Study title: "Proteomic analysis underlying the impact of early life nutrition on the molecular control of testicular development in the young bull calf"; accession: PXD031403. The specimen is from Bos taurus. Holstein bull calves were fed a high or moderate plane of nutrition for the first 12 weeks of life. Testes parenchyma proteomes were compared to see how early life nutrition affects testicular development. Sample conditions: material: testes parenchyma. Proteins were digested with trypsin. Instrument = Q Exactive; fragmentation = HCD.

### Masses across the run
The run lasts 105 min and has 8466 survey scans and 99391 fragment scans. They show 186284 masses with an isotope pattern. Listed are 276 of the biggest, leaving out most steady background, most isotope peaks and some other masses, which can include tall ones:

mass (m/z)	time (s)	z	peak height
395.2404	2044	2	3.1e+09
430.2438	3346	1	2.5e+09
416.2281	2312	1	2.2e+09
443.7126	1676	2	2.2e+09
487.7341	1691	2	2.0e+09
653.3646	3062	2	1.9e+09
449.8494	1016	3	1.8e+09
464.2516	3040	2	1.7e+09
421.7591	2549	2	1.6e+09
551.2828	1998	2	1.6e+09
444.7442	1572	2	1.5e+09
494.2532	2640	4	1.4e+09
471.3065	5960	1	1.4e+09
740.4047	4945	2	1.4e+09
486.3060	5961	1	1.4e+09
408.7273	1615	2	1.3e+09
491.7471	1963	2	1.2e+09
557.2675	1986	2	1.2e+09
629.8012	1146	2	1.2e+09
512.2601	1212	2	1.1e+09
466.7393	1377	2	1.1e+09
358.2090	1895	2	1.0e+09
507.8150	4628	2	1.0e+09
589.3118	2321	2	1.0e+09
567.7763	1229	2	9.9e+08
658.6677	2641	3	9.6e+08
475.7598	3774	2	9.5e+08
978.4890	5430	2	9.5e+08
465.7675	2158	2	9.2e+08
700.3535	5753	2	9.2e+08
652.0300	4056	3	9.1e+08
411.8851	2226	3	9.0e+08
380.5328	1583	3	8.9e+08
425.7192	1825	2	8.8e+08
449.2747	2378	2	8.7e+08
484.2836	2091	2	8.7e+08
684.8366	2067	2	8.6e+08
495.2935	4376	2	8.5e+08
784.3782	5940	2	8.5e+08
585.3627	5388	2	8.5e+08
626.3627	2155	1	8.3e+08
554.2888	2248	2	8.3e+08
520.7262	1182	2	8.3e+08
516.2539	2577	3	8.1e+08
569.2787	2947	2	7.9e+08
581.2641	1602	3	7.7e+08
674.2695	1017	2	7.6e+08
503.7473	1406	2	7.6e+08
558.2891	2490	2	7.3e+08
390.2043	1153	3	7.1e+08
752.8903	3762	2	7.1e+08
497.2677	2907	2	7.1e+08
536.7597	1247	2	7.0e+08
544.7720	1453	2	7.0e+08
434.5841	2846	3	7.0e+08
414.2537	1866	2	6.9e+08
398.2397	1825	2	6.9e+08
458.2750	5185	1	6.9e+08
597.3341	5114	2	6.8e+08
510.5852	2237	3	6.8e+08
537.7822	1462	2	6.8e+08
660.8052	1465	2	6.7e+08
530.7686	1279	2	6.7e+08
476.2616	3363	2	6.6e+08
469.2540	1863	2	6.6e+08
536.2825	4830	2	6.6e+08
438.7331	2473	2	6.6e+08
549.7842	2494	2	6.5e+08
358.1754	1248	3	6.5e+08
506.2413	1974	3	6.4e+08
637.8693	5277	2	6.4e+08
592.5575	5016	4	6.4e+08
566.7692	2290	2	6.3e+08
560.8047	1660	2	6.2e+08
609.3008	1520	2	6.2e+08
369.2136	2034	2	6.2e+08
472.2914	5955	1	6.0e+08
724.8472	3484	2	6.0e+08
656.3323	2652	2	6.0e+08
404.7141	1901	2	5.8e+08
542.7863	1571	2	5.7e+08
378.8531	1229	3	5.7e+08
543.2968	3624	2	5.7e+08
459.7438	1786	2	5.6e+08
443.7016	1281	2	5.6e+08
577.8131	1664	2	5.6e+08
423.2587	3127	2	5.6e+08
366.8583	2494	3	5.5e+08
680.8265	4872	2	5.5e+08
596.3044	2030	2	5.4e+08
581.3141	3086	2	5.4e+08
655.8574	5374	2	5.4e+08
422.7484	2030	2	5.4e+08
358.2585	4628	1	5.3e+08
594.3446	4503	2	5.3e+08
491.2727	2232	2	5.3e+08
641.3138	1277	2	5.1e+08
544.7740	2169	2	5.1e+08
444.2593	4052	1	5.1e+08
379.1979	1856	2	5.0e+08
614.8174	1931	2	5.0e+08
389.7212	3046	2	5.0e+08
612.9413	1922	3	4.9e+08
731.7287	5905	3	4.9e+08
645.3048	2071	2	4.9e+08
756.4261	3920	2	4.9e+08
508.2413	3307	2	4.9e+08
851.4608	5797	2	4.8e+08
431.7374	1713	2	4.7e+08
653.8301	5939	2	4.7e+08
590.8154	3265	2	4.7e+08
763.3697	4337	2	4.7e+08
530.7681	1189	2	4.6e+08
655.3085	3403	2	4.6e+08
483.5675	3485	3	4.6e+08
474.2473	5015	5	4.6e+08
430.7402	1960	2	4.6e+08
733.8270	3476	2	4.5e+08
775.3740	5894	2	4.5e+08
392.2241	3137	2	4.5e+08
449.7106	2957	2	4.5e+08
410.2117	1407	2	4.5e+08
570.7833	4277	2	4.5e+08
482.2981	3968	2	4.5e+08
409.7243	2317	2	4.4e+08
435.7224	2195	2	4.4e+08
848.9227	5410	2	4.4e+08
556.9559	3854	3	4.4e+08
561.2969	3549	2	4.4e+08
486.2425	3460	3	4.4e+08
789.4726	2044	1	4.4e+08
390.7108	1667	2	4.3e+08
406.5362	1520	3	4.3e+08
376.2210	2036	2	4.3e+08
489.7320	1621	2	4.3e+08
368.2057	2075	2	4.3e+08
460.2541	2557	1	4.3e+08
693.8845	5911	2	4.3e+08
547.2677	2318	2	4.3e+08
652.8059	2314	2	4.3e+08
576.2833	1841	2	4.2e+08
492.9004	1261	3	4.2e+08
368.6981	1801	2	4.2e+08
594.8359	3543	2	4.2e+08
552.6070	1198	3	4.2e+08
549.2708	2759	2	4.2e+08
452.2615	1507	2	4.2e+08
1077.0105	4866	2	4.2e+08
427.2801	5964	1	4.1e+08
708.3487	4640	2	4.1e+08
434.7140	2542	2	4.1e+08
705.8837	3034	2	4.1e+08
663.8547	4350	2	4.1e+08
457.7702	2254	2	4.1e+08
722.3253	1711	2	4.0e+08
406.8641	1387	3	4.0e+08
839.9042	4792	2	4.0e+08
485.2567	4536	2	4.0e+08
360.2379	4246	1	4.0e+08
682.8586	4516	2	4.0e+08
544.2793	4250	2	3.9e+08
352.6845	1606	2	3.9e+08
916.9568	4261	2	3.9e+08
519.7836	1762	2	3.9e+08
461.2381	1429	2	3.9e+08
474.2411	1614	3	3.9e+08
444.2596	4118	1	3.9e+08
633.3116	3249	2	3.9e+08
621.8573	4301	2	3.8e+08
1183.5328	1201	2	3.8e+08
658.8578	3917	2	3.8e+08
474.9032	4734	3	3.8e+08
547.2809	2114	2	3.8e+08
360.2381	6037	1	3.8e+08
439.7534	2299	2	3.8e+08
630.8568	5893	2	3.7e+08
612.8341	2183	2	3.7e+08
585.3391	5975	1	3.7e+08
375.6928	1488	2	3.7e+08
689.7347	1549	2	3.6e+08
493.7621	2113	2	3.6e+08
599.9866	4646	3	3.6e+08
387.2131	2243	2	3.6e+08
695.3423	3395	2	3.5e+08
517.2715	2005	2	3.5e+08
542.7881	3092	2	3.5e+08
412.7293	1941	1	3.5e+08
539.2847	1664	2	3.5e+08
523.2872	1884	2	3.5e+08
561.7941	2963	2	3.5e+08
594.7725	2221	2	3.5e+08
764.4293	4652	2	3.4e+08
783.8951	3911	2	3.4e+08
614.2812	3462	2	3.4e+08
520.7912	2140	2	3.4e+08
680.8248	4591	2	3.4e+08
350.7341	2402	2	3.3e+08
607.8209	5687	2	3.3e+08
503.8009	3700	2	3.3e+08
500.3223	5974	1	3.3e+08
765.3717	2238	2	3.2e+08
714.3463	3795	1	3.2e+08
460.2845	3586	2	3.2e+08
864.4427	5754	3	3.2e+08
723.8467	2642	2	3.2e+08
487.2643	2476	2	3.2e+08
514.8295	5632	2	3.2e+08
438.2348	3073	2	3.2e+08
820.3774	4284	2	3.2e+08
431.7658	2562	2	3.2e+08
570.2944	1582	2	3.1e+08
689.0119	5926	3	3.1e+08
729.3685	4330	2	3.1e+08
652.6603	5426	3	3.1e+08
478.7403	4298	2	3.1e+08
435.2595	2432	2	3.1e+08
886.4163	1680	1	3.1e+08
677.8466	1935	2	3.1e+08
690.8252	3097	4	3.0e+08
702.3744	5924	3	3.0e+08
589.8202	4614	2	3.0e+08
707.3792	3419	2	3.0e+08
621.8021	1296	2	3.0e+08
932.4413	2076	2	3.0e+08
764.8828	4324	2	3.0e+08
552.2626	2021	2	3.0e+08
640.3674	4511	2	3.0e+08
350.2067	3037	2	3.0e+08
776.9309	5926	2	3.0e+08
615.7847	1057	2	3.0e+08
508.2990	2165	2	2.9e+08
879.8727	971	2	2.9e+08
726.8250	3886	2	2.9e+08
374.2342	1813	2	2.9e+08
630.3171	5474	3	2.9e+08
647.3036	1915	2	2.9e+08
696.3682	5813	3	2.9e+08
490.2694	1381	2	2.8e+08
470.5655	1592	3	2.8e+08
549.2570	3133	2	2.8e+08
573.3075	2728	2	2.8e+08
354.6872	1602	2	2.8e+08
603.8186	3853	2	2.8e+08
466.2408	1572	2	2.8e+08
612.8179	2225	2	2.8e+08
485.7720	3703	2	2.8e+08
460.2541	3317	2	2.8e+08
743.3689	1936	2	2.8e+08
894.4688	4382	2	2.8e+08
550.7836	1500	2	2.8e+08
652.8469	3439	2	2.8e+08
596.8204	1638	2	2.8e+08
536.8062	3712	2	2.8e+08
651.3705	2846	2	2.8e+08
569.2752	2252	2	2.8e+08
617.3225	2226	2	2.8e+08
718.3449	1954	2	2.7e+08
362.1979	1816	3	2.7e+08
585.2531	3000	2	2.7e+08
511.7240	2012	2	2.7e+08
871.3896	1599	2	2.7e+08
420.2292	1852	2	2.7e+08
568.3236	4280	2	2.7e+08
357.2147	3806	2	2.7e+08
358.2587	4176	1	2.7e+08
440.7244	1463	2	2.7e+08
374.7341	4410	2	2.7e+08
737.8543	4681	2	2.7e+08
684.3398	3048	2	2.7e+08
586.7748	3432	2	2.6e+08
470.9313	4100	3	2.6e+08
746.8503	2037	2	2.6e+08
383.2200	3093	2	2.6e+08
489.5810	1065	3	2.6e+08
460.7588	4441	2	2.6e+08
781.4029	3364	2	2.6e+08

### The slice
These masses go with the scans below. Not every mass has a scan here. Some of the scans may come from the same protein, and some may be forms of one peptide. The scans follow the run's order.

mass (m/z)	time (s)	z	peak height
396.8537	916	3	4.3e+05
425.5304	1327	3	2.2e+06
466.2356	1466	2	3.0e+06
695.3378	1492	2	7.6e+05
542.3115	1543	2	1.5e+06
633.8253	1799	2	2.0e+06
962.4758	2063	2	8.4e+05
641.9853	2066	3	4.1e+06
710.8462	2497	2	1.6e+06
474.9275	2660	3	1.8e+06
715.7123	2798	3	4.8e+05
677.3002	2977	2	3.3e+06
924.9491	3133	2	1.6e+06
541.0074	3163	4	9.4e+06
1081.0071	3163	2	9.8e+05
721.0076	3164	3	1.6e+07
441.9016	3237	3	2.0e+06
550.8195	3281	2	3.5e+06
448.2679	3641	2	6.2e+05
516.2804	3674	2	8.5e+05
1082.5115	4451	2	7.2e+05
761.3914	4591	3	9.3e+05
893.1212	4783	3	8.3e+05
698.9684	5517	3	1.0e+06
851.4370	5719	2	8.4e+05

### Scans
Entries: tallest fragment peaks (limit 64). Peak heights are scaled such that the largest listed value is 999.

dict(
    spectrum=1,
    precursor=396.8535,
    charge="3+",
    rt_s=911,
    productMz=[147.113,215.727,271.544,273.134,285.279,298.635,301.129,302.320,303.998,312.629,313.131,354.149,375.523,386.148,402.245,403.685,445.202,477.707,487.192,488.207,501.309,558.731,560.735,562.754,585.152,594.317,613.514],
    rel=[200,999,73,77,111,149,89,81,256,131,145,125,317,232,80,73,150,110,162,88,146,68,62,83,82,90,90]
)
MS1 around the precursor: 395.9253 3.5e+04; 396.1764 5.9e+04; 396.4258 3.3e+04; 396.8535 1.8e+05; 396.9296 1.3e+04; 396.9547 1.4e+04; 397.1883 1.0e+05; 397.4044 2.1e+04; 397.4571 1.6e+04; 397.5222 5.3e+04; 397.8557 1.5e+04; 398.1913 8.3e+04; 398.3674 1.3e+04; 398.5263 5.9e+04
Peak labels: y1 +K (147.113), b2 +HY (301.129), b4 +GE (487.192), b5++ +H (312.629), b6++ +M(+15.99) (386.148), a2 (273.134), prec-CH4SO+++ (375.523)
First choice: HYGEHM(+15.99)VTAK
ID confidence: 99%

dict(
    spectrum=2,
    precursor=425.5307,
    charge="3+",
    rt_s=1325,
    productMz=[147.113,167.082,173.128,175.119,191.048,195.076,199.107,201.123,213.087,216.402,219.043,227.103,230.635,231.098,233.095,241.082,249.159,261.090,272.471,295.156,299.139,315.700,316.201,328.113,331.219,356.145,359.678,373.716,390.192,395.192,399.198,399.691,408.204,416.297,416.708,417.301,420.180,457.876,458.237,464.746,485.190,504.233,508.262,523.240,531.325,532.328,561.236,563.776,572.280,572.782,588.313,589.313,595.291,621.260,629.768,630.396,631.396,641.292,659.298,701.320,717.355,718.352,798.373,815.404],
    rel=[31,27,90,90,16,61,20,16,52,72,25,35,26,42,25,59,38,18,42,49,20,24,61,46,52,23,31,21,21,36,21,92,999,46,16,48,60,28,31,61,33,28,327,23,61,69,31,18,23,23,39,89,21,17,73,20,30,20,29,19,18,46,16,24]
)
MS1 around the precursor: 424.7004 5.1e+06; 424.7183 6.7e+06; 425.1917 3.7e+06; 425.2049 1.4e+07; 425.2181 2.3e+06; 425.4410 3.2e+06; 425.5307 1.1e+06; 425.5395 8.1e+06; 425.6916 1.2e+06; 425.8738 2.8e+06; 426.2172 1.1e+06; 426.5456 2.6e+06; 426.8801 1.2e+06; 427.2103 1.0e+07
Peak labels: y1 +R (175.119), y4 +GPE (458.237), y5 +H (595.291), y9++ (523.240), b2-NH3 (213.087), b3-NH3 (328.113)
First choice: TQDTSFHGPER
ID confidence: 90%

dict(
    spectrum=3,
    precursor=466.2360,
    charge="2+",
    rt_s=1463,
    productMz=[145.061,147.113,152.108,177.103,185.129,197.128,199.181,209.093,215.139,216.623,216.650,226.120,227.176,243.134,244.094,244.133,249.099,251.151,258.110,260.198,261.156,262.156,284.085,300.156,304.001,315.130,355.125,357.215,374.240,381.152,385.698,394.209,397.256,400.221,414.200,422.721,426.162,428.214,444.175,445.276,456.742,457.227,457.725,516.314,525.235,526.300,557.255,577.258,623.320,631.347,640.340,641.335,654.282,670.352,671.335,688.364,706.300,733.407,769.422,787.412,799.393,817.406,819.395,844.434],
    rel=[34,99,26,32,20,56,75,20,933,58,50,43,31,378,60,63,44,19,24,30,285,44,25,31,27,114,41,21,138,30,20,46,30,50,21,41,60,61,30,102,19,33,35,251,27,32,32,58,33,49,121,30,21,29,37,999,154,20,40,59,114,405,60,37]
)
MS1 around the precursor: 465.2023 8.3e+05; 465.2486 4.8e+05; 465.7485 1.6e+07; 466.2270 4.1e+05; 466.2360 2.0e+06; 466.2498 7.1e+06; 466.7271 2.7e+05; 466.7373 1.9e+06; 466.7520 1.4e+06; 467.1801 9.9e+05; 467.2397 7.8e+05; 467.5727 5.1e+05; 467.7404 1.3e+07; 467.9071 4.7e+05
Peak labels: y1 +K (147.113), y2 +L (260.198), y3 +H (397.256), y4 +E (526.300), y5 +N (640.340), y6 +F (787.412), y6++ (394.209), y7 +G (844.434), y7++ (422.721), b2 +SG (145.061), y5-NH3 (623.320), y6-NH3++ (385.698), prec-H2O++ (457.227), prec-NH3++ (457.725)
First choice: SGFNEHLK
ID confidence: 90%
Looks chimeric with: LEGDAALNK, charge 2, m/z 465.75; its peaks: b2 (243.134), y2 (261.156), b3 (300.156), y3 (374.240), y4 (445.276), y5 (516.314), b6 (557.255), y6 (631.347), y7 (688.364), y8 (817.406)

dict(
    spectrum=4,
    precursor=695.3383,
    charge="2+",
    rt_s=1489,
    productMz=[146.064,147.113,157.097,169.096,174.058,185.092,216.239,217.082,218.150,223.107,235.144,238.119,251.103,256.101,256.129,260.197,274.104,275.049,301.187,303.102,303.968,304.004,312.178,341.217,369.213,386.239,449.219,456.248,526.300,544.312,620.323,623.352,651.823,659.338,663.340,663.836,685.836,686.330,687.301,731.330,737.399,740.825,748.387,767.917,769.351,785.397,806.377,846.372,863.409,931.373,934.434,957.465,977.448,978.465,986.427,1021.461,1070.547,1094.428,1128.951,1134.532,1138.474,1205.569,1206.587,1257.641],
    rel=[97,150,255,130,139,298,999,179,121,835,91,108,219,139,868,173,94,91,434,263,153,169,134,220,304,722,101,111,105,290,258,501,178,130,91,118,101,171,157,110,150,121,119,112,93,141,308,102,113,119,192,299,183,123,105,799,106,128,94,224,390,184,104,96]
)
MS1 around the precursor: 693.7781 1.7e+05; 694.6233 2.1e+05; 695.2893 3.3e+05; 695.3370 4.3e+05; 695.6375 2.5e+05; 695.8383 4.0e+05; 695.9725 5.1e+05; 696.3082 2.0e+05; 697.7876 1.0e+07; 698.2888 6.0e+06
Peak labels: y1 +K (147.113), y2 +A (218.150), y4 +PA (386.239), y6 +GT (544.312), y7 +N(+0.98) (659.338), y8 +M(+15.99) (806.377), y9 +Q (934.434), y10 +S (1021.461), y11 +L (1134.532), y12 +A (1205.569), y13++ +P (651.823), b2 +SP (185.092), b3 +A (256.129), b4 +L (369.213), b5 +S (456.248), b7 +QM(+15.99) (731.330), b8 +N(+0.98) (846.372), y6-H2O (526.300), y10-CH4SO (957.465), y11-CH4SO (1070.547), b3-H2O (238.119), b10-H2O (986.427), a2 (157.097), a4 (341.217), prec-CH4SO++ (663.340), prec-H2O++ (686.330), PA internal (169.096), N(+0.98)GT internal (274.104)
First choice: SPALSQM(+15.99)N(+0.98)GTPAAK
ID confidence: 99%

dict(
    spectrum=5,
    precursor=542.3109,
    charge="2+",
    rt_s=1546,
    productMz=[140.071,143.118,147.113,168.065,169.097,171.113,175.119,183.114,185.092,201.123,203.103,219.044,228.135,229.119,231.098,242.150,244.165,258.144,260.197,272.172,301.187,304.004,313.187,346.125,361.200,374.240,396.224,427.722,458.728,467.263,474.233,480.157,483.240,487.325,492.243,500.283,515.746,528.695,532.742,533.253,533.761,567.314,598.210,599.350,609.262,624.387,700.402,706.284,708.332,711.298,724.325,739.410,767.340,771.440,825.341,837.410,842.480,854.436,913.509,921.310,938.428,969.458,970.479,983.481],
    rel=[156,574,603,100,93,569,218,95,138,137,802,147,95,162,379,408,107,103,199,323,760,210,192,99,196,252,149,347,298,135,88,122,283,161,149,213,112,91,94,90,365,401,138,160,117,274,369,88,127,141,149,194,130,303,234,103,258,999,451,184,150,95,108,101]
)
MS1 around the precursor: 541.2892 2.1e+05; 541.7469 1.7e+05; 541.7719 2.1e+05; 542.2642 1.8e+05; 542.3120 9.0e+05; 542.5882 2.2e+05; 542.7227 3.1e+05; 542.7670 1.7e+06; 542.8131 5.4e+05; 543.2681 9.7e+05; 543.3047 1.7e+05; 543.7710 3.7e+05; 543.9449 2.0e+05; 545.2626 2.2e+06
Peak labels: y1 +K (147.113), y3 +PG (301.187), y5 +AQ (500.283), y6 +V (599.350), y7 +T (700.402), y8 +A (771.440), y9 +A (842.480), y10 +A (913.509), b2 +AV (171.113), b3 +A (242.150), b4 +A (313.187), b6-H2O (467.263), a2 (143.118), VAQP internal (396.224)
First choice: AVAAATVAQPGK
ID confidence: 99%

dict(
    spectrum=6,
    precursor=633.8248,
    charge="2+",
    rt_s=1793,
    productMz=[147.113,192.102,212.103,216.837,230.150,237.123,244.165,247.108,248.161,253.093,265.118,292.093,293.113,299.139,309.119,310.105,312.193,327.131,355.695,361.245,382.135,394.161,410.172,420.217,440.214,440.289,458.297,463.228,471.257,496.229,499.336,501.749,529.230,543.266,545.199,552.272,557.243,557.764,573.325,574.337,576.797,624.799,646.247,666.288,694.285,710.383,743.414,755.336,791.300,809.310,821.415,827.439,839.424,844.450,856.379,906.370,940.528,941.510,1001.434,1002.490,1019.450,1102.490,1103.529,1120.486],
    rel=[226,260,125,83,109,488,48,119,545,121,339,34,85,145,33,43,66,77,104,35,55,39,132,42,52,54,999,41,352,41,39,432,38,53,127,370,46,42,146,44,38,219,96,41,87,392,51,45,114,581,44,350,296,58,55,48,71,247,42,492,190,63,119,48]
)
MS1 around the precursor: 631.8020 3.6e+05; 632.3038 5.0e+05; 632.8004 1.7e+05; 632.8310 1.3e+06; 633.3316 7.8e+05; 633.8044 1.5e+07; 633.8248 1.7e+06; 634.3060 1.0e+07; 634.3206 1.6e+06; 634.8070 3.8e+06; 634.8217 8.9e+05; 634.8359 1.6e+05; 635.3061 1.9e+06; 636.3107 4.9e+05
Peak labels: y1 +K (147.113), y8 (827.439), y9 +L (940.528), y11++ +PD (576.797), b2 +NP (212.103), b3 +D (327.131), b4 +L (440.214), b3-H2O (309.119), b3-NH3 (310.105), a3 (299.139)
First choice: NPDLPNAAQAQK
ID confidence: 90%

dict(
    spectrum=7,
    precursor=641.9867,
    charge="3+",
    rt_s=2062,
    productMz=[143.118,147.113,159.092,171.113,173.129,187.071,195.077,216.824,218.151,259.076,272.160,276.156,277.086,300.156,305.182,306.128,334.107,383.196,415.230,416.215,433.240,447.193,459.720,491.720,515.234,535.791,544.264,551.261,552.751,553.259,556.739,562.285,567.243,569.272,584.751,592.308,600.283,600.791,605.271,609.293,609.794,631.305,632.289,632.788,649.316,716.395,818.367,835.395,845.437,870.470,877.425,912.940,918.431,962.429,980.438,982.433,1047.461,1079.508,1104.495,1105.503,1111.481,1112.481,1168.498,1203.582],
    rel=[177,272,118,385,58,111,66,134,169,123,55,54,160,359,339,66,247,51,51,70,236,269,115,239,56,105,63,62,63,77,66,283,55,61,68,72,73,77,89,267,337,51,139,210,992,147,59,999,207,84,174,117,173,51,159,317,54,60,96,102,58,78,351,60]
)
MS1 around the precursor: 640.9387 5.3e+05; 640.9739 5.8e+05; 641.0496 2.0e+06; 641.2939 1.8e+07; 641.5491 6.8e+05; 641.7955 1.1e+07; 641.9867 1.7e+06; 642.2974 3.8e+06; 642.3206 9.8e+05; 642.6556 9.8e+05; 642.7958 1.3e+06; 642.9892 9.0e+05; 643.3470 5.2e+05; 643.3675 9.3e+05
Peak labels: y1 +K (147.113), y2 +E (276.156), y6 (716.395), y7 +E (845.437), y11 (1203.582), y16++ (877.425), y17++ +A (912.940), b2 +VA (171.113), b10 (980.438), b11 +V (1079.508), b6-NH3 (605.271), b10-H2O (962.429), a2 (143.118)
First choice: VANAEHVDSGVEAQQLEK
ID confidence: 90%
Looks chimeric with: LGEM(+15.99)WSEQSAK, charge 2, m/z 641.29; its peaks: y2 (218.151), b3 (300.156), y3 (305.182), y4 (433.240), b4 (447.193), y5 (562.285), y6 (649.316), y7 (835.395), y8 (982.433), y10 (1168.498)

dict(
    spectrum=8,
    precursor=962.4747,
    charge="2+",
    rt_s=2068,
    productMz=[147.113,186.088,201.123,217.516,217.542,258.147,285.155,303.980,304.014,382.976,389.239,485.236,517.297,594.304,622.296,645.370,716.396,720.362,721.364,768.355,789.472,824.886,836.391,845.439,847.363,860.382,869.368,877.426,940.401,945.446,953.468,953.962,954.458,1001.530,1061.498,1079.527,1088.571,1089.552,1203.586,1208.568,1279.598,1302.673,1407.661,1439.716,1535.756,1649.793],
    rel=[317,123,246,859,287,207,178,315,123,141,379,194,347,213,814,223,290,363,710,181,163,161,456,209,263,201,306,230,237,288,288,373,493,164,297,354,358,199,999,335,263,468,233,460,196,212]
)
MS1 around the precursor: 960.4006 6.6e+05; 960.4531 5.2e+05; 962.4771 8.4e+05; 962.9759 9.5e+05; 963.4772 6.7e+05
The same neutral mass as scan 7, at another charge and at about the same time. The peaks in common include scan 7's b11, y1, y6, y7, y11 and y16++.
Peak labels: y1 +K (147.113), y3 +LE (389.239), y4 +Q (517.297), y6 +AQ (716.396), y7 +E (845.439), y9 +GV (1001.530), y10 +S (1088.571), y11 +D (1203.586), y12 +V (1302.673), y13 +H (1439.716), y13++ (720.362), y16++ +NAE (877.426), b3 +VAN (285.155), b5 +AE (485.236), b6 +H (622.296), b7 +V (721.364), b8 +D (836.391), b11 +SGV (1079.527), b12 +E (1208.568), b13 +A (1279.598), b14 +Q (1407.661), b15++ +Q (768.355), y2-H2O (258.147), b11-H2O (1061.498), a6 (594.304), prec-H2O++ (953.468), prec-NH3++ (953.962), AN internal (186.088), prec-NH3++ iso1 (954.458)
First choice: VANAEHVDSGVEAQQLEK
ID confidence: 99%

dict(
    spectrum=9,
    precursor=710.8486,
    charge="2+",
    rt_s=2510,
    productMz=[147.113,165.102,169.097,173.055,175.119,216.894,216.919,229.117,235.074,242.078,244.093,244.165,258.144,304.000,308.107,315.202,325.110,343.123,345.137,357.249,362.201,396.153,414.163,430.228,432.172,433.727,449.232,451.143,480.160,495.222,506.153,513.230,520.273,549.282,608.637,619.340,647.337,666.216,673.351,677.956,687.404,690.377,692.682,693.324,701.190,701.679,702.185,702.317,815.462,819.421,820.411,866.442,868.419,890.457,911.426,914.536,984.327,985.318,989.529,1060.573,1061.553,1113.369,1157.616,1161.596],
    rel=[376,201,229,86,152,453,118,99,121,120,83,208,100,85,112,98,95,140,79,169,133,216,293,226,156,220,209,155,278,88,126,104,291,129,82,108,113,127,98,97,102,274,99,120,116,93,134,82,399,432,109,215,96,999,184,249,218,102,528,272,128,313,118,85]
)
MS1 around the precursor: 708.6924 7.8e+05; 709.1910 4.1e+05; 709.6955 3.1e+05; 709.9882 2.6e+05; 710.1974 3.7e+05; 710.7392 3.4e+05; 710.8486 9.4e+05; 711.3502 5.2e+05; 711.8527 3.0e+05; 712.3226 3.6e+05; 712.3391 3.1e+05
Peak labels: y1 +K (147.113), y3 +SQ (362.201), y4 +S (449.232), y5 +A (520.273), y6 +V (619.340), y7 +A (690.377), y8 +E (819.421), y9 +A (890.457), y10 +V (989.529), b2 +N(+0.98)G (173.055), b5 +STA (432.172), y2-NH3 (258.144), y7-NH3 (673.351), b3-H2O (242.078), b4-H2O (343.123), b5-H2O (414.163), b6-H2O (513.230)
First choice: N(+0.98)GSTAVAEAVASSQK
ID confidence: 99%

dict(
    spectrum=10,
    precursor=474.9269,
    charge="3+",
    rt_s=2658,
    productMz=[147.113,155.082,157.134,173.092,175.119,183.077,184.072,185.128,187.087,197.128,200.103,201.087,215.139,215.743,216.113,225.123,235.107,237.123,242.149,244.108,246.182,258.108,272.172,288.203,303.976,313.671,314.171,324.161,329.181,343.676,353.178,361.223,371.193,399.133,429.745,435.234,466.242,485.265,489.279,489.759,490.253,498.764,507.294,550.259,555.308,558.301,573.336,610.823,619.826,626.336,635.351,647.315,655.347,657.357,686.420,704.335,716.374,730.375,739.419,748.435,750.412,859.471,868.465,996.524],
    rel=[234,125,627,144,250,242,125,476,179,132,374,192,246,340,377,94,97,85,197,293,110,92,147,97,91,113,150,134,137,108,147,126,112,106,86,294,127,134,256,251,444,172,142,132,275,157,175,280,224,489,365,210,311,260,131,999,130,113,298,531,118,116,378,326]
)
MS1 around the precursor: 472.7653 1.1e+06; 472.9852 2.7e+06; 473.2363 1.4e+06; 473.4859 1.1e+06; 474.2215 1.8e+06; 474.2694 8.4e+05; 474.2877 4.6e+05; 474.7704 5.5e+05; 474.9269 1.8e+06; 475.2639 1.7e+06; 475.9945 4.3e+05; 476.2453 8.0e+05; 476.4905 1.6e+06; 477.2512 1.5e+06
Peak labels: y1 +R (175.119), y3 +SV (361.223), y4 +Q (489.279), y5 +H (626.336), y5++ (313.671), y6 +L (739.419), y7 +E (868.465), y8 +Q (996.524), y8++ (498.764), y10++ +EI (619.826), y11++ +A (655.347), b2 +LA (185.128), b3 +E (314.171), b5 +IQ (555.308), y8-H2O++ (489.759), y8-NH3++ (490.253), y10-H2O++ (610.823), a2 (157.134), EIQ internal (371.193), LHQS internal (466.242)
First choice: LAEIQELHQSVR
ID confidence: 99%

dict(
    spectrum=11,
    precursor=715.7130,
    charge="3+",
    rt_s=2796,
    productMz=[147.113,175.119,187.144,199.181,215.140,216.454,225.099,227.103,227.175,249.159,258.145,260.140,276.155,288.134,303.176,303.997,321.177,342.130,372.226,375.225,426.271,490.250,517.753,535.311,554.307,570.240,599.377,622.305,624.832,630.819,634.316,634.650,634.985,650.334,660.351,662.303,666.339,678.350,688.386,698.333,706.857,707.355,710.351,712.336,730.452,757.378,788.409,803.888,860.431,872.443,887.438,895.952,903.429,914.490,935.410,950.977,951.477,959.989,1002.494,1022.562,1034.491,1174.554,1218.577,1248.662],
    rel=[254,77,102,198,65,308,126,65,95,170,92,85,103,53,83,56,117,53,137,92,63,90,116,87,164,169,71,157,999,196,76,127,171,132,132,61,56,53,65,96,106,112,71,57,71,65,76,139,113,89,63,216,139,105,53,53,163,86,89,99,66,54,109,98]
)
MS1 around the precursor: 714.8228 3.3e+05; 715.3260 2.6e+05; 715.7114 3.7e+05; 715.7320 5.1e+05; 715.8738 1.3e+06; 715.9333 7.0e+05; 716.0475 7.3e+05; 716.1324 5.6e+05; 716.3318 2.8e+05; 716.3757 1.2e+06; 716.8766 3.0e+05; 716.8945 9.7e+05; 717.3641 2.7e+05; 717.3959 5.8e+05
Peak labels: y1 +K (147.113), y3 +PQ (372.226), y6 +QEQ (757.378), y13++ (803.888), y14++ +L (860.431), y15++ +A (895.952), y16++ +Q (959.989), b2 +LL (227.175), b4 +QA (426.271), b15++ (887.438), y2-NH3 (258.145), y10-NH3++ (634.316), y16-H2O++ (950.977), y16-NH3++ (951.477), a2 (199.181)
First choice: LLQALGQHYNHLQEQPQK
ID confidence: 90%

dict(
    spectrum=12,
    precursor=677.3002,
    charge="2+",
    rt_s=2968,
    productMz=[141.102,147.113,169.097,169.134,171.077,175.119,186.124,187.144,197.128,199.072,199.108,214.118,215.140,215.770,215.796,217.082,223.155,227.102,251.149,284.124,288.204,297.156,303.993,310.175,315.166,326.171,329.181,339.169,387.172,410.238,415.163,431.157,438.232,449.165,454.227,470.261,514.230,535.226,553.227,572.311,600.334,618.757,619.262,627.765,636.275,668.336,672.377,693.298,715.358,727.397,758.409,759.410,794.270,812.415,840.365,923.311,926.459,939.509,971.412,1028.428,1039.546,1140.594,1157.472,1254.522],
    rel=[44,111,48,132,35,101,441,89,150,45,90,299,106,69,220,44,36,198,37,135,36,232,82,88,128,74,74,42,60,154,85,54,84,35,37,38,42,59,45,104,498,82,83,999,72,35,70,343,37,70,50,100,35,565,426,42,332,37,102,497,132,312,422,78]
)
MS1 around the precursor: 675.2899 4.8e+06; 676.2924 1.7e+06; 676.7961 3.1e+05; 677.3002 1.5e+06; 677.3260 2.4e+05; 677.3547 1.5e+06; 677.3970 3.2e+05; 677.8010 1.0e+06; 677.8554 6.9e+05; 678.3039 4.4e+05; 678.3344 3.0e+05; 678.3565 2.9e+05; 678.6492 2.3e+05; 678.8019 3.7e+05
Peak labels: y1 +R (175.119), y4 +C(+57.02)AE (535.226), y5 +T (636.275), y6 +G (693.298), y7 +F (840.365), y8 +M (971.412), y9 +G (1028.428), y10 +E (1157.472), y11 +P (1254.522), y11++ (627.765), b2 +VP (197.128), b3 +E (326.171), b5 +GM (514.230), y11-H2O++ (618.757), a2 (169.134), PEG internal (284.124), PEGM internal (415.163), y11-H2O++ iso1 (619.262)
First choice: VPEGMFGTC(+57.02)AER
ID confidence: 99%
Looks chimeric with: NVTLNPDPNEIK, charge 2, m/z 677.35; its peaks: y1 (147.113), b2 (214.118), b3 (315.166), y5 (600.334), y6 (715.358), y7 (812.415), y8 (926.459), y9 (1039.546), y10 (1140.594)

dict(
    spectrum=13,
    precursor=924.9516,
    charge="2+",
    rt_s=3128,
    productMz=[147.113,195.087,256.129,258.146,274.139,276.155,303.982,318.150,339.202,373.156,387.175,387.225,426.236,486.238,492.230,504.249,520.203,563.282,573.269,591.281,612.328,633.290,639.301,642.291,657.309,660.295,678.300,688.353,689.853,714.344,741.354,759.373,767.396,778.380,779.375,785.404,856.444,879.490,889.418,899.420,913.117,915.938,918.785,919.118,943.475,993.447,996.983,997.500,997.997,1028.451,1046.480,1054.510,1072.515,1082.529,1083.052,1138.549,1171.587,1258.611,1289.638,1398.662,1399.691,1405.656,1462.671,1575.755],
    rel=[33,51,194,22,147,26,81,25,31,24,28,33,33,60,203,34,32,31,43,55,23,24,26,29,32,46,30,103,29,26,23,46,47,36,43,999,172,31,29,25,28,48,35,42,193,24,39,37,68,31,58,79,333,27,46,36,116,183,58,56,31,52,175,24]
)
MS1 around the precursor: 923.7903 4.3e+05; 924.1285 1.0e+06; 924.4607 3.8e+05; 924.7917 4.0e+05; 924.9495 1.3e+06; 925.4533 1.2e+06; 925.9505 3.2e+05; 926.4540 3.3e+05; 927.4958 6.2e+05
Peak labels: y1 +K (147.113), y2 +E (276.155), y4 +SE (492.230), y6 +PV (688.353), y7 +P (785.404), y8 +A (856.444), y9 +S (943.475), y10 +E (1072.515), y11 +V (1171.587), y13 +M(+15.99)S (1405.656), y14 +G (1462.671), y15 +L (1575.755), b3 +SSV (274.139), b4 +L (387.225), b6 +GM(+15.99) (591.281), b10 (993.447), b13 +APP (1258.611), y2-H2O (258.146), y7-H2O (767.396), y10-H2O (1054.510), y15-H2O++ (779.375), b3-H2O (256.129), b5-H2O (426.236), b6-H2O (573.269), b7-H2O (660.295), b8-H2O (759.373), b11-H2O (1046.480), a6 (563.282), prec-H2O++ (915.938), LGM(+15.99) internal (318.150), PPVSEE internal (639.301)
First choice: SSVLGM(+15.99)SVESAPPVSEEK
ID confidence: 99%

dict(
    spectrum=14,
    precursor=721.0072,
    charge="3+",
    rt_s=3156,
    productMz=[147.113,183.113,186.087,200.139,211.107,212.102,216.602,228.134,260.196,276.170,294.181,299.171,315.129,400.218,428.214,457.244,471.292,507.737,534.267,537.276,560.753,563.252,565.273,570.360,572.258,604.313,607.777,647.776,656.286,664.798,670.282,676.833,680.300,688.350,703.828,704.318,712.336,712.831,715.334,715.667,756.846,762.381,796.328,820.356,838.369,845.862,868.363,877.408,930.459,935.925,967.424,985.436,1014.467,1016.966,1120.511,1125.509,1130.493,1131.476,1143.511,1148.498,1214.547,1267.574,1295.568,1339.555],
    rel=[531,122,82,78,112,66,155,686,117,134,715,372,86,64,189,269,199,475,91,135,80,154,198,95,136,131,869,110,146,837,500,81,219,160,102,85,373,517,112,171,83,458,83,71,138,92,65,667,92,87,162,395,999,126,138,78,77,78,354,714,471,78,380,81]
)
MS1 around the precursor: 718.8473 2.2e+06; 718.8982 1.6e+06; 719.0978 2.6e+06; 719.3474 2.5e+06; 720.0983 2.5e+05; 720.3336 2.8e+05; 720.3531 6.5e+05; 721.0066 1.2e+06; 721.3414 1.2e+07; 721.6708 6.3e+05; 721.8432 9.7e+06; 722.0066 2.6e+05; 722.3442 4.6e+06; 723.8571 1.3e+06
Peak labels: y1 +K (147.113), y2 +I (260.196), y4 +PN (471.292), y5 +V (570.360), y9++ (534.267), y12++ +PST (676.833), y13++ +C(+57.02) (756.846), b3++ +KYE (211.107), b13++ (796.328), b14++ +V (845.862), prec-NH3+++ (715.334), prec-NH3+++ iso1 (715.667)
First choice: KYEDIC(+57.02)PSTHNMDVPNIK
ID confidence: 90%
Looks chimeric with: LNAEHDGTFYFK, charge 2, m/z 721.34; its peaks: b2 (228.134), y2 (294.181), b3 (299.171), b4 (428.214), y3 (457.244), b5 (565.273), y4 (604.313), b6 (680.300), y6 (762.381), b8 (838.369), y7 (877.408), b9 (985.436), y8 (1014.467), y9 (1143.511), b10 (1148.498), y10 (1214.547), b11 (1295.568)

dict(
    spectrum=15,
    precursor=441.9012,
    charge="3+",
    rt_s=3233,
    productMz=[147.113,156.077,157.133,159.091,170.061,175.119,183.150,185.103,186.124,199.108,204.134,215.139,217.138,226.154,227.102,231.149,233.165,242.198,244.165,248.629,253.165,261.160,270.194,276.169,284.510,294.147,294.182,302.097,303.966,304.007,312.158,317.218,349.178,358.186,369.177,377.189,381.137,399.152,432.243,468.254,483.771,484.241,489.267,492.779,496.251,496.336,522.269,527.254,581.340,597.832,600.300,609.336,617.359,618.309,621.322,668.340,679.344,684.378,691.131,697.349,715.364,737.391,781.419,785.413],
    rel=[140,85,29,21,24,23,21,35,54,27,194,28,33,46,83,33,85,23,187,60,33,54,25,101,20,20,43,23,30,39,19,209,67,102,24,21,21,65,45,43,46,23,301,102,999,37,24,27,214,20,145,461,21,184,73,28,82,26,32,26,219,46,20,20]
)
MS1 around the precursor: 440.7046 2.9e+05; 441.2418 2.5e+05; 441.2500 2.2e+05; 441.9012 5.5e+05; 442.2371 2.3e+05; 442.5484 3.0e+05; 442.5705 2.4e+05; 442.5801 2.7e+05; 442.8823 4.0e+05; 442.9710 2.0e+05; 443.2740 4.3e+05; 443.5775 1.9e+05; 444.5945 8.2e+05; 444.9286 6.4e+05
Peak labels: y1 +K (147.113), y2 +G (204.134), y3 +L (317.218), y4 +D (432.243), y5 +G (489.267), y6 +E (618.309), y7 +P (715.364), y7++ (358.186), y9++ +RL (492.779), y11++ +D(-18.01)L (597.832), b4 (496.251), b4++ (248.629), b5 +L (609.336), y2-H2O (186.124), y6-H2O (600.300), y7-H2O (697.349), y7-H2O++ (349.178), y9-H2O++ (483.771), a3 (312.158), a4 (468.254), a5 (581.340), PE-CO internal (199.108), PE internal (227.102), LR-CO internal (242.198), LR internal (270.194), EGD internal (302.097), PEGD internal (399.152)
First choice: ED(-18.01)LRLPEGDLGK
ID confidence: 70%
Alternative assignments: E(-18.01)DLRLPEGDLGK, 20%; other, 10%

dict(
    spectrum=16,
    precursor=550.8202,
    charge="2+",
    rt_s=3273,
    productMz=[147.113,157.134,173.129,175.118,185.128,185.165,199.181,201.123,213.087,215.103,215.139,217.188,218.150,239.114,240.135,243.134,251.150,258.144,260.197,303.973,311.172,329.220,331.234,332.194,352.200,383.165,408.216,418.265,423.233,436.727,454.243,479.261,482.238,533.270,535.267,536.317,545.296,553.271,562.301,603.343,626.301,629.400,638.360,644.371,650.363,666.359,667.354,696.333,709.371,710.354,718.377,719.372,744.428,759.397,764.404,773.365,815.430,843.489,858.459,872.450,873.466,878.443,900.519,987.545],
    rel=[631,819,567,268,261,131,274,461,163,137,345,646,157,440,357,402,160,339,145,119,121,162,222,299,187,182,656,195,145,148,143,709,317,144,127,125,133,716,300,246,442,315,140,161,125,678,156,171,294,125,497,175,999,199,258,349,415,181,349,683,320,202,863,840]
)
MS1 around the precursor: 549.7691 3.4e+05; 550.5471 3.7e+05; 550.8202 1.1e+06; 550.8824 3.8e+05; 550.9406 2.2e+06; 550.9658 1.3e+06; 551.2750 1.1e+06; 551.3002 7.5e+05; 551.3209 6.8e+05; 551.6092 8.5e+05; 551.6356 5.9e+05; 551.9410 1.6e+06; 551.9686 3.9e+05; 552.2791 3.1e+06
Peak labels: y1 +K (147.113), y2 +I (260.197), y3 +A (331.234), y6 +ANI (629.400), y7 +D (744.428), y8 +V (843.489), y9 +G (900.519), y10 +S (987.545), b2 +LS (201.123), b3 +G (258.144), b3-H2O (240.135), a2 (173.129)
First choice: LSGVDANIAIK
ID confidence: 99%
Looks chimeric with: AITHLNNNFM(+15.99)FGQK, charge 3, m/z 550.94; its peaks: b2 (185.128), y3 (332.194), b4 (423.233), y4 (479.261), b5 (536.317), y5 (626.301), b6 (650.363), b7 (764.404), y6 (773.365), b8 (878.443)

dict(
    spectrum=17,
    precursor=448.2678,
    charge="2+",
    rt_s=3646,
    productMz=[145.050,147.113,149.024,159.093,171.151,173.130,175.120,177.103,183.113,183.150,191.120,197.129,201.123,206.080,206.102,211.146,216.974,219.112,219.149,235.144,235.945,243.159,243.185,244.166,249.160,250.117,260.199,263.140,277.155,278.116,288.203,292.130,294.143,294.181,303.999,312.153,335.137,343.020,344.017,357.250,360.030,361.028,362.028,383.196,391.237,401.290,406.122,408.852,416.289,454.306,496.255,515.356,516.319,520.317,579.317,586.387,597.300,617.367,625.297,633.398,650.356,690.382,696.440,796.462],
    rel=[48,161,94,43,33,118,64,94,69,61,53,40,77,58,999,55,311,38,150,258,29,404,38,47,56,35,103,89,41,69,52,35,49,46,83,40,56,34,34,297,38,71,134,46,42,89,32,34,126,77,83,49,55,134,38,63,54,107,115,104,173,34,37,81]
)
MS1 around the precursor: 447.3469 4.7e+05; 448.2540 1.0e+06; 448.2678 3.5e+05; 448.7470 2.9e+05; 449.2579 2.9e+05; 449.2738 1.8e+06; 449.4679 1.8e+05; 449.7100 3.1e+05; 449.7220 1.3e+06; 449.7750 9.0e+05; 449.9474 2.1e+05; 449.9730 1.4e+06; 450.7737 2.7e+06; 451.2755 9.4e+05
Peak labels: y1 +K (147.113), y2 +L (260.199), y3 +P (357.250), y4 +Y (520.317), y5 +I (633.398), y6 +Y (796.462), b2 +VY (263.140), a2 (235.144)
First choice: VYIYPLK
ID confidence: 99%

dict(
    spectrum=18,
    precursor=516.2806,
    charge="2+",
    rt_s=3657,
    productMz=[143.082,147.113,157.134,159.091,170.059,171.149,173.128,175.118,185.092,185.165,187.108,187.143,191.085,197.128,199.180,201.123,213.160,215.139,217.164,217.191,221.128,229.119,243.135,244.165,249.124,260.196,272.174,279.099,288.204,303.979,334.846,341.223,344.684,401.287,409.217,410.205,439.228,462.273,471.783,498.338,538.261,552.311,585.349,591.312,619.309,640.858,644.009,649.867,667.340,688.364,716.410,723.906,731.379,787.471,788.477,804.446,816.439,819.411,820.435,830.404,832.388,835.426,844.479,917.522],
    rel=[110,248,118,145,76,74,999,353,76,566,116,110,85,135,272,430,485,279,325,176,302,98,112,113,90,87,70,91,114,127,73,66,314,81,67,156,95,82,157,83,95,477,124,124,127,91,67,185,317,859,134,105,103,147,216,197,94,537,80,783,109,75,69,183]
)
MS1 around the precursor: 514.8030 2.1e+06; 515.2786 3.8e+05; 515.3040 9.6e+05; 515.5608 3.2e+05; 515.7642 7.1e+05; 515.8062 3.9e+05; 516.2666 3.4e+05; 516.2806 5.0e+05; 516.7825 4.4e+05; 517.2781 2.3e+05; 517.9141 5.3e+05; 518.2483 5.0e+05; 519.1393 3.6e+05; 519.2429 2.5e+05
Peak labels: y1 +R (175.118), y4 +LSS (462.273), y5 +E (591.312), y6 +P (688.364), y6++ (344.684), y7 +M (819.411), y7++ (410.205), b2 +LV (213.160), a2 (185.165)
First choice: LVMPELSSR
ID confidence: 98%
Looks chimeric with: SLYDLYTR, charge 2, m/z 515.76; its peaks: b2 (201.123), y3 (439.228), y4 (552.311), y5 (667.340), y6 (830.404)

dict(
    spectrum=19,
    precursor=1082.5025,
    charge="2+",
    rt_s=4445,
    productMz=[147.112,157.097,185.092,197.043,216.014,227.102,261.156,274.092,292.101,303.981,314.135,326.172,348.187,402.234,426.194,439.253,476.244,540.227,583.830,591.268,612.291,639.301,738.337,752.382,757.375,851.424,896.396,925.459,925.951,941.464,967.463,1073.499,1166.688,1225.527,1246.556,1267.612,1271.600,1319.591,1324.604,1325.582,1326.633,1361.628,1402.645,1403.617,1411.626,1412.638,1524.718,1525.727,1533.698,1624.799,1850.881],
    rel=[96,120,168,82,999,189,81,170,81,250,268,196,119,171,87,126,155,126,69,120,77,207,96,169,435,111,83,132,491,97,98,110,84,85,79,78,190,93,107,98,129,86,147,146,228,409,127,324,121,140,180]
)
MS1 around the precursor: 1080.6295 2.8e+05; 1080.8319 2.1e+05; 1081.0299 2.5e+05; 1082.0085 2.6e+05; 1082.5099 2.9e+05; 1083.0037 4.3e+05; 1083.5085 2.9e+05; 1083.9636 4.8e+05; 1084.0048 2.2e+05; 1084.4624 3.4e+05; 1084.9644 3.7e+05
Peak labels: y1 +K (147.112), y2 +N (261.156), y3 +S (348.187), y4 +Q (476.244), y5 +D (591.268), y6 +F (738.337), y7 +L (851.424), y11 (1325.582), y12 +S (1412.638), y13 +L (1525.727), y14 +V (1624.799), y16 +PE (1850.881), y16++ (925.951), b2 +SP (185.092), b3 +E (314.135), b5 +PE (540.227), b6 +V (639.301), b7 +L (752.382), a2 (157.097), prec-H2O++ (1073.499), PE internal (227.102), PEV internal (326.172), PEVL internal (439.253)
First choice: SPEPEVLSTQ(+0.98)EDLFDQSNK
ID confidence: 50%
Alternative assignments: SPEPEVLSTQEDLFDQSNK as its M+1 isotope, 45%

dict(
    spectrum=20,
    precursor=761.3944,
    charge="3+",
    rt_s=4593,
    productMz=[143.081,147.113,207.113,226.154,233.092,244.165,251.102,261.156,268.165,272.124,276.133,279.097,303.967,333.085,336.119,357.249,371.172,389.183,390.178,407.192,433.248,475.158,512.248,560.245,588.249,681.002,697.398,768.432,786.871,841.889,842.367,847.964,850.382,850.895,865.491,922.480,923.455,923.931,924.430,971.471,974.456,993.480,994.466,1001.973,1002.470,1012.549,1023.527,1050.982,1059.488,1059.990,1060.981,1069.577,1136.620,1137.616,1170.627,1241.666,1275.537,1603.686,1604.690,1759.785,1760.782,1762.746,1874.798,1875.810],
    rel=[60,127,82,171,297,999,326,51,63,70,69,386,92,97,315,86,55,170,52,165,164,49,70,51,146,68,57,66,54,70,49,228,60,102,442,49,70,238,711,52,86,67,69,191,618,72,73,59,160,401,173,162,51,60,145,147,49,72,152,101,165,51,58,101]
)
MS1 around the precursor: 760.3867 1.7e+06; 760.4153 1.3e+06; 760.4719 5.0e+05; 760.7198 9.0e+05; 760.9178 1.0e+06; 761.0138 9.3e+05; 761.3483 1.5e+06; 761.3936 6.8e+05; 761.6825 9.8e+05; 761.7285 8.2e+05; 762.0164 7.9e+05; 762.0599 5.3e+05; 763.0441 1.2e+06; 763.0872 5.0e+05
Peak labels: y1 +K (147.113), y6 (697.398), y7 +A (768.432), y8 +P (865.491), y8++ (433.248), y9 +F (1012.549), y10 +G (1069.577), y11 +T (1170.627), y12 +A (1241.666), y17++ (847.964), b2 +AA (143.081), b5 +GC(+57.02)D (475.158), b6 +I (588.249), b10-H2O (924.430), a6 (560.245), PVA internal (268.165), GC(+57.02)D internal (333.085)
First choice: AAGC(+57.02)DIPVASVATGFPAAQTHLK
ID confidence: 99%

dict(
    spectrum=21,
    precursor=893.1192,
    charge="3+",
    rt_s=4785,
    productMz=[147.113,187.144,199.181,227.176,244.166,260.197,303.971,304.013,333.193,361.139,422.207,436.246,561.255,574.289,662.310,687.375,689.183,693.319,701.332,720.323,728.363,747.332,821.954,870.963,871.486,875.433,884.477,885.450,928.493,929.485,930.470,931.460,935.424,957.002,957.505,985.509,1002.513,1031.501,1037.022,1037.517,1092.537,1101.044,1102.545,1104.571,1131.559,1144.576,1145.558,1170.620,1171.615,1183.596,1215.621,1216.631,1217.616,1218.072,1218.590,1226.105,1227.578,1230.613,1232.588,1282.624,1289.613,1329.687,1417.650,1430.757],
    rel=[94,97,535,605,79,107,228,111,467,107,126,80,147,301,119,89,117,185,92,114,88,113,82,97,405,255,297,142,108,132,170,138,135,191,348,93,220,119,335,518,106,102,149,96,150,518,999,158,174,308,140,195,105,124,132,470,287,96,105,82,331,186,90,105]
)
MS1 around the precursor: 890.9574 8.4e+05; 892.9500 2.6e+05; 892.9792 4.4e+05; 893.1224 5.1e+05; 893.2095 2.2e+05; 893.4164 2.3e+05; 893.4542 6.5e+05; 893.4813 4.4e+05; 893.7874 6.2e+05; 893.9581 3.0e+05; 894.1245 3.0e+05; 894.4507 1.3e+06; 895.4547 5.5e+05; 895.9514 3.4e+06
Peak labels: y1 +K (147.113), y2 +L (260.197), y8 (871.486), y8++ (436.246), y11 +GQN (1170.620), y16++ (870.963), y17++ +D (928.493), y18++ +G (957.002), y19++ +C(+57.02) (1037.022), y20++ +Q (1101.044), y21++ +S (1144.576), y22++ +Y (1226.105), y23++ +L (1282.624), b2 +IL (227.176), b11++ (662.310), y20-NH3++ (1092.537), a2 (199.181), y18++ iso1 (957.505), y19++ iso1 (1037.517), y11 iso1 (1171.615)
First choice: ILYSQC(+57.02)GDVMRALGQNPTNAEVLK
ID confidence: 99%

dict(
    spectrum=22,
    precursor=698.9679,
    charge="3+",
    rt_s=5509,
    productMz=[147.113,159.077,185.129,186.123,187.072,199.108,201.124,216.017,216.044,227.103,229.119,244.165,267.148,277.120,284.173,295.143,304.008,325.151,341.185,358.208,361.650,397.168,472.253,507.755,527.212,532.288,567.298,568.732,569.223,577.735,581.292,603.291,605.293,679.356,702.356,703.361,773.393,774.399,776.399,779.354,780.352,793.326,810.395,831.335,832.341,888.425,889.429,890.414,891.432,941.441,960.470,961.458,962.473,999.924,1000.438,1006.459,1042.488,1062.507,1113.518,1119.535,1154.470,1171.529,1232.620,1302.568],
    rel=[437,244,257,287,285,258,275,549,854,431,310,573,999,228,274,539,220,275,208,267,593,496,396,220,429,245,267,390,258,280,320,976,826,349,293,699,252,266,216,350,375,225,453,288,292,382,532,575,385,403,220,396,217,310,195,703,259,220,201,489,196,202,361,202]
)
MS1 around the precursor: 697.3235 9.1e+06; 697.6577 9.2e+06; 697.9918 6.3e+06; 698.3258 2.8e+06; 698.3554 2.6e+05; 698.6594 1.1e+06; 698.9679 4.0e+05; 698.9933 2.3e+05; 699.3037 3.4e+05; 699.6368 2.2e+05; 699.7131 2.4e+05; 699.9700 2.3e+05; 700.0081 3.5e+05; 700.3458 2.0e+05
Peak labels: none made
First choice: no peptide assigned

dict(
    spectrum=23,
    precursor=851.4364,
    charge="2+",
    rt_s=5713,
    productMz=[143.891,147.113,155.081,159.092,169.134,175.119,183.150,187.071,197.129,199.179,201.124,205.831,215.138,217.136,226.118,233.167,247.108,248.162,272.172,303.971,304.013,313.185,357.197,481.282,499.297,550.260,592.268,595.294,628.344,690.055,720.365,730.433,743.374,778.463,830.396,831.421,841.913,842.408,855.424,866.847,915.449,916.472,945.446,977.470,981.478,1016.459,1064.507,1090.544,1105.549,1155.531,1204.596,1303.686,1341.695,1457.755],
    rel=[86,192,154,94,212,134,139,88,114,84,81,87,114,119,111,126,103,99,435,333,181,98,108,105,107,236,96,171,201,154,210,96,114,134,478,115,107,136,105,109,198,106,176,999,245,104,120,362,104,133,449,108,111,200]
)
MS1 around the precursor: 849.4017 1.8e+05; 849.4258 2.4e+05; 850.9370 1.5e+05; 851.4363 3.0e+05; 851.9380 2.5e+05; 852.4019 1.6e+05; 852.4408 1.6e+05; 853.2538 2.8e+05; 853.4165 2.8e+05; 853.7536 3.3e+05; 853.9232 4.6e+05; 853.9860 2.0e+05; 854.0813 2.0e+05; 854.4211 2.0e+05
Peak labels: y1 +R (175.119), y2 +P (272.172), y4 +NI (499.297), y5 +E (628.344), y6 +D (743.374), y7 +S (830.396), y8 +F (977.470), y9 +L (1090.544), y10 +N (1204.596), y11 +V (1303.686), y13 +GP (1457.755), y13-H2O++ (720.365), b6-NH3 (595.294), a2 (217.136), GP internal (155.081), PV-CO internal (169.134), PV internal (197.129)
First choice: LMGPVNLFSDENIPR
ID confidence: 99%

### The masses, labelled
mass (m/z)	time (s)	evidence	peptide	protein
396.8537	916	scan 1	HYGEHM(+15.99)VTAK	MYBBP1A
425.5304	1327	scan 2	TQDTSFHGPER	MYBBP1A
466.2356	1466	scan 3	SGFNEHLK	TP53BP1
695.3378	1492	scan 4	SPALSQM(+15.99)N(+0.98)GTPAAK	MYBBP1A
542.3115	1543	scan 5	AVAAATVAQPGK	BOP1
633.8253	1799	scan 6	NPDLPNAAQAQK	SMARCA5
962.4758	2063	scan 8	VANAEHVDSGVEAQQLEK	TP53BP1
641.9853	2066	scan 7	VANAEHVDSGVEAQQLEK	TP53BP1
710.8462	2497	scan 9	N(+0.98)GSTAVAEAVASSQK	TP53BP1
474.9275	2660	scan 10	LAEIQELHQSVR	CCDC22
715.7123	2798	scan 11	LLQALGQHYNHLQEQPQK	MYBBP1A
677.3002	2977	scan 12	VPEGMFGTC(+57.02)AER	LOC515676 protein (A6QPB8)
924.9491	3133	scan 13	SSVLGM(+15.99)SVESAPPVSEEK	TP53BP1
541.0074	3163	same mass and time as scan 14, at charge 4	KYEDIC(+57.02)PSTHNMDVPNIK	EIF5A
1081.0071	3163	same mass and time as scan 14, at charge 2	KYEDIC(+57.02)PSTHNMDVPNIK	EIF5A
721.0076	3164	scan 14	KYEDIC(+57.02)PSTHNMDVPNIK	EIF5A
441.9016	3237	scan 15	ED(-18.01)LRLPEGDLGK (site uncertain)	EIF5A
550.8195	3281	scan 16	LSGVDANIAIK	TP53BP1
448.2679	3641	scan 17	VYIYPLK	EXT2
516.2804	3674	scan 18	LVMPELSSR	CCDC22
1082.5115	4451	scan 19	SPEPEVLSTQ(+0.98)EDLFDQSNK (uncertain)	TP53BP1
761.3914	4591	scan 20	AAGC(+57.02)DIPVASVATGFPAAQTHLK	DERA
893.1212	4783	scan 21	ILYSQC(+57.02)GDVMRALGQNPTNAEVLK	MYL6
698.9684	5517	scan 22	unknown	-
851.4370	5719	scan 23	LMGPVNLFSDENIPR	MYBBP1A

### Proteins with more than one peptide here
- Scans 1, 2, 4, 11 and 23: 5 peptides of MYB binding protein 1a (MYBBP1A, E1BKX3). These scans cover residues 166-183, 236-250, 336-345, 437-447 and 1241-1254 of its 1353 residues.
- Scans 3, 7, 8, 9, 13, 16 and 19: 6 peptides of TP53-binding protein 1 (TP53BP1, E1BDS6). These scans cover residues 83-90, 123-140, 213-223, 289-307, 863-880 and 1011-1025 of its 1966 residues.
- Scans 10 and 18: 2 peptides of Coiled-coil domain-containing protein 22 (CCDC22, Q1RMI8). These scans cover residues 169-177 and 450-461 of its 595 residues.
- Scans 14 and 15: 2 peptides of Eukaryotic translation initiation factor 5A-1 (EIF5A, Q6EWQ7). These scans cover residues 68-85 and 110-121 of its 154 residues.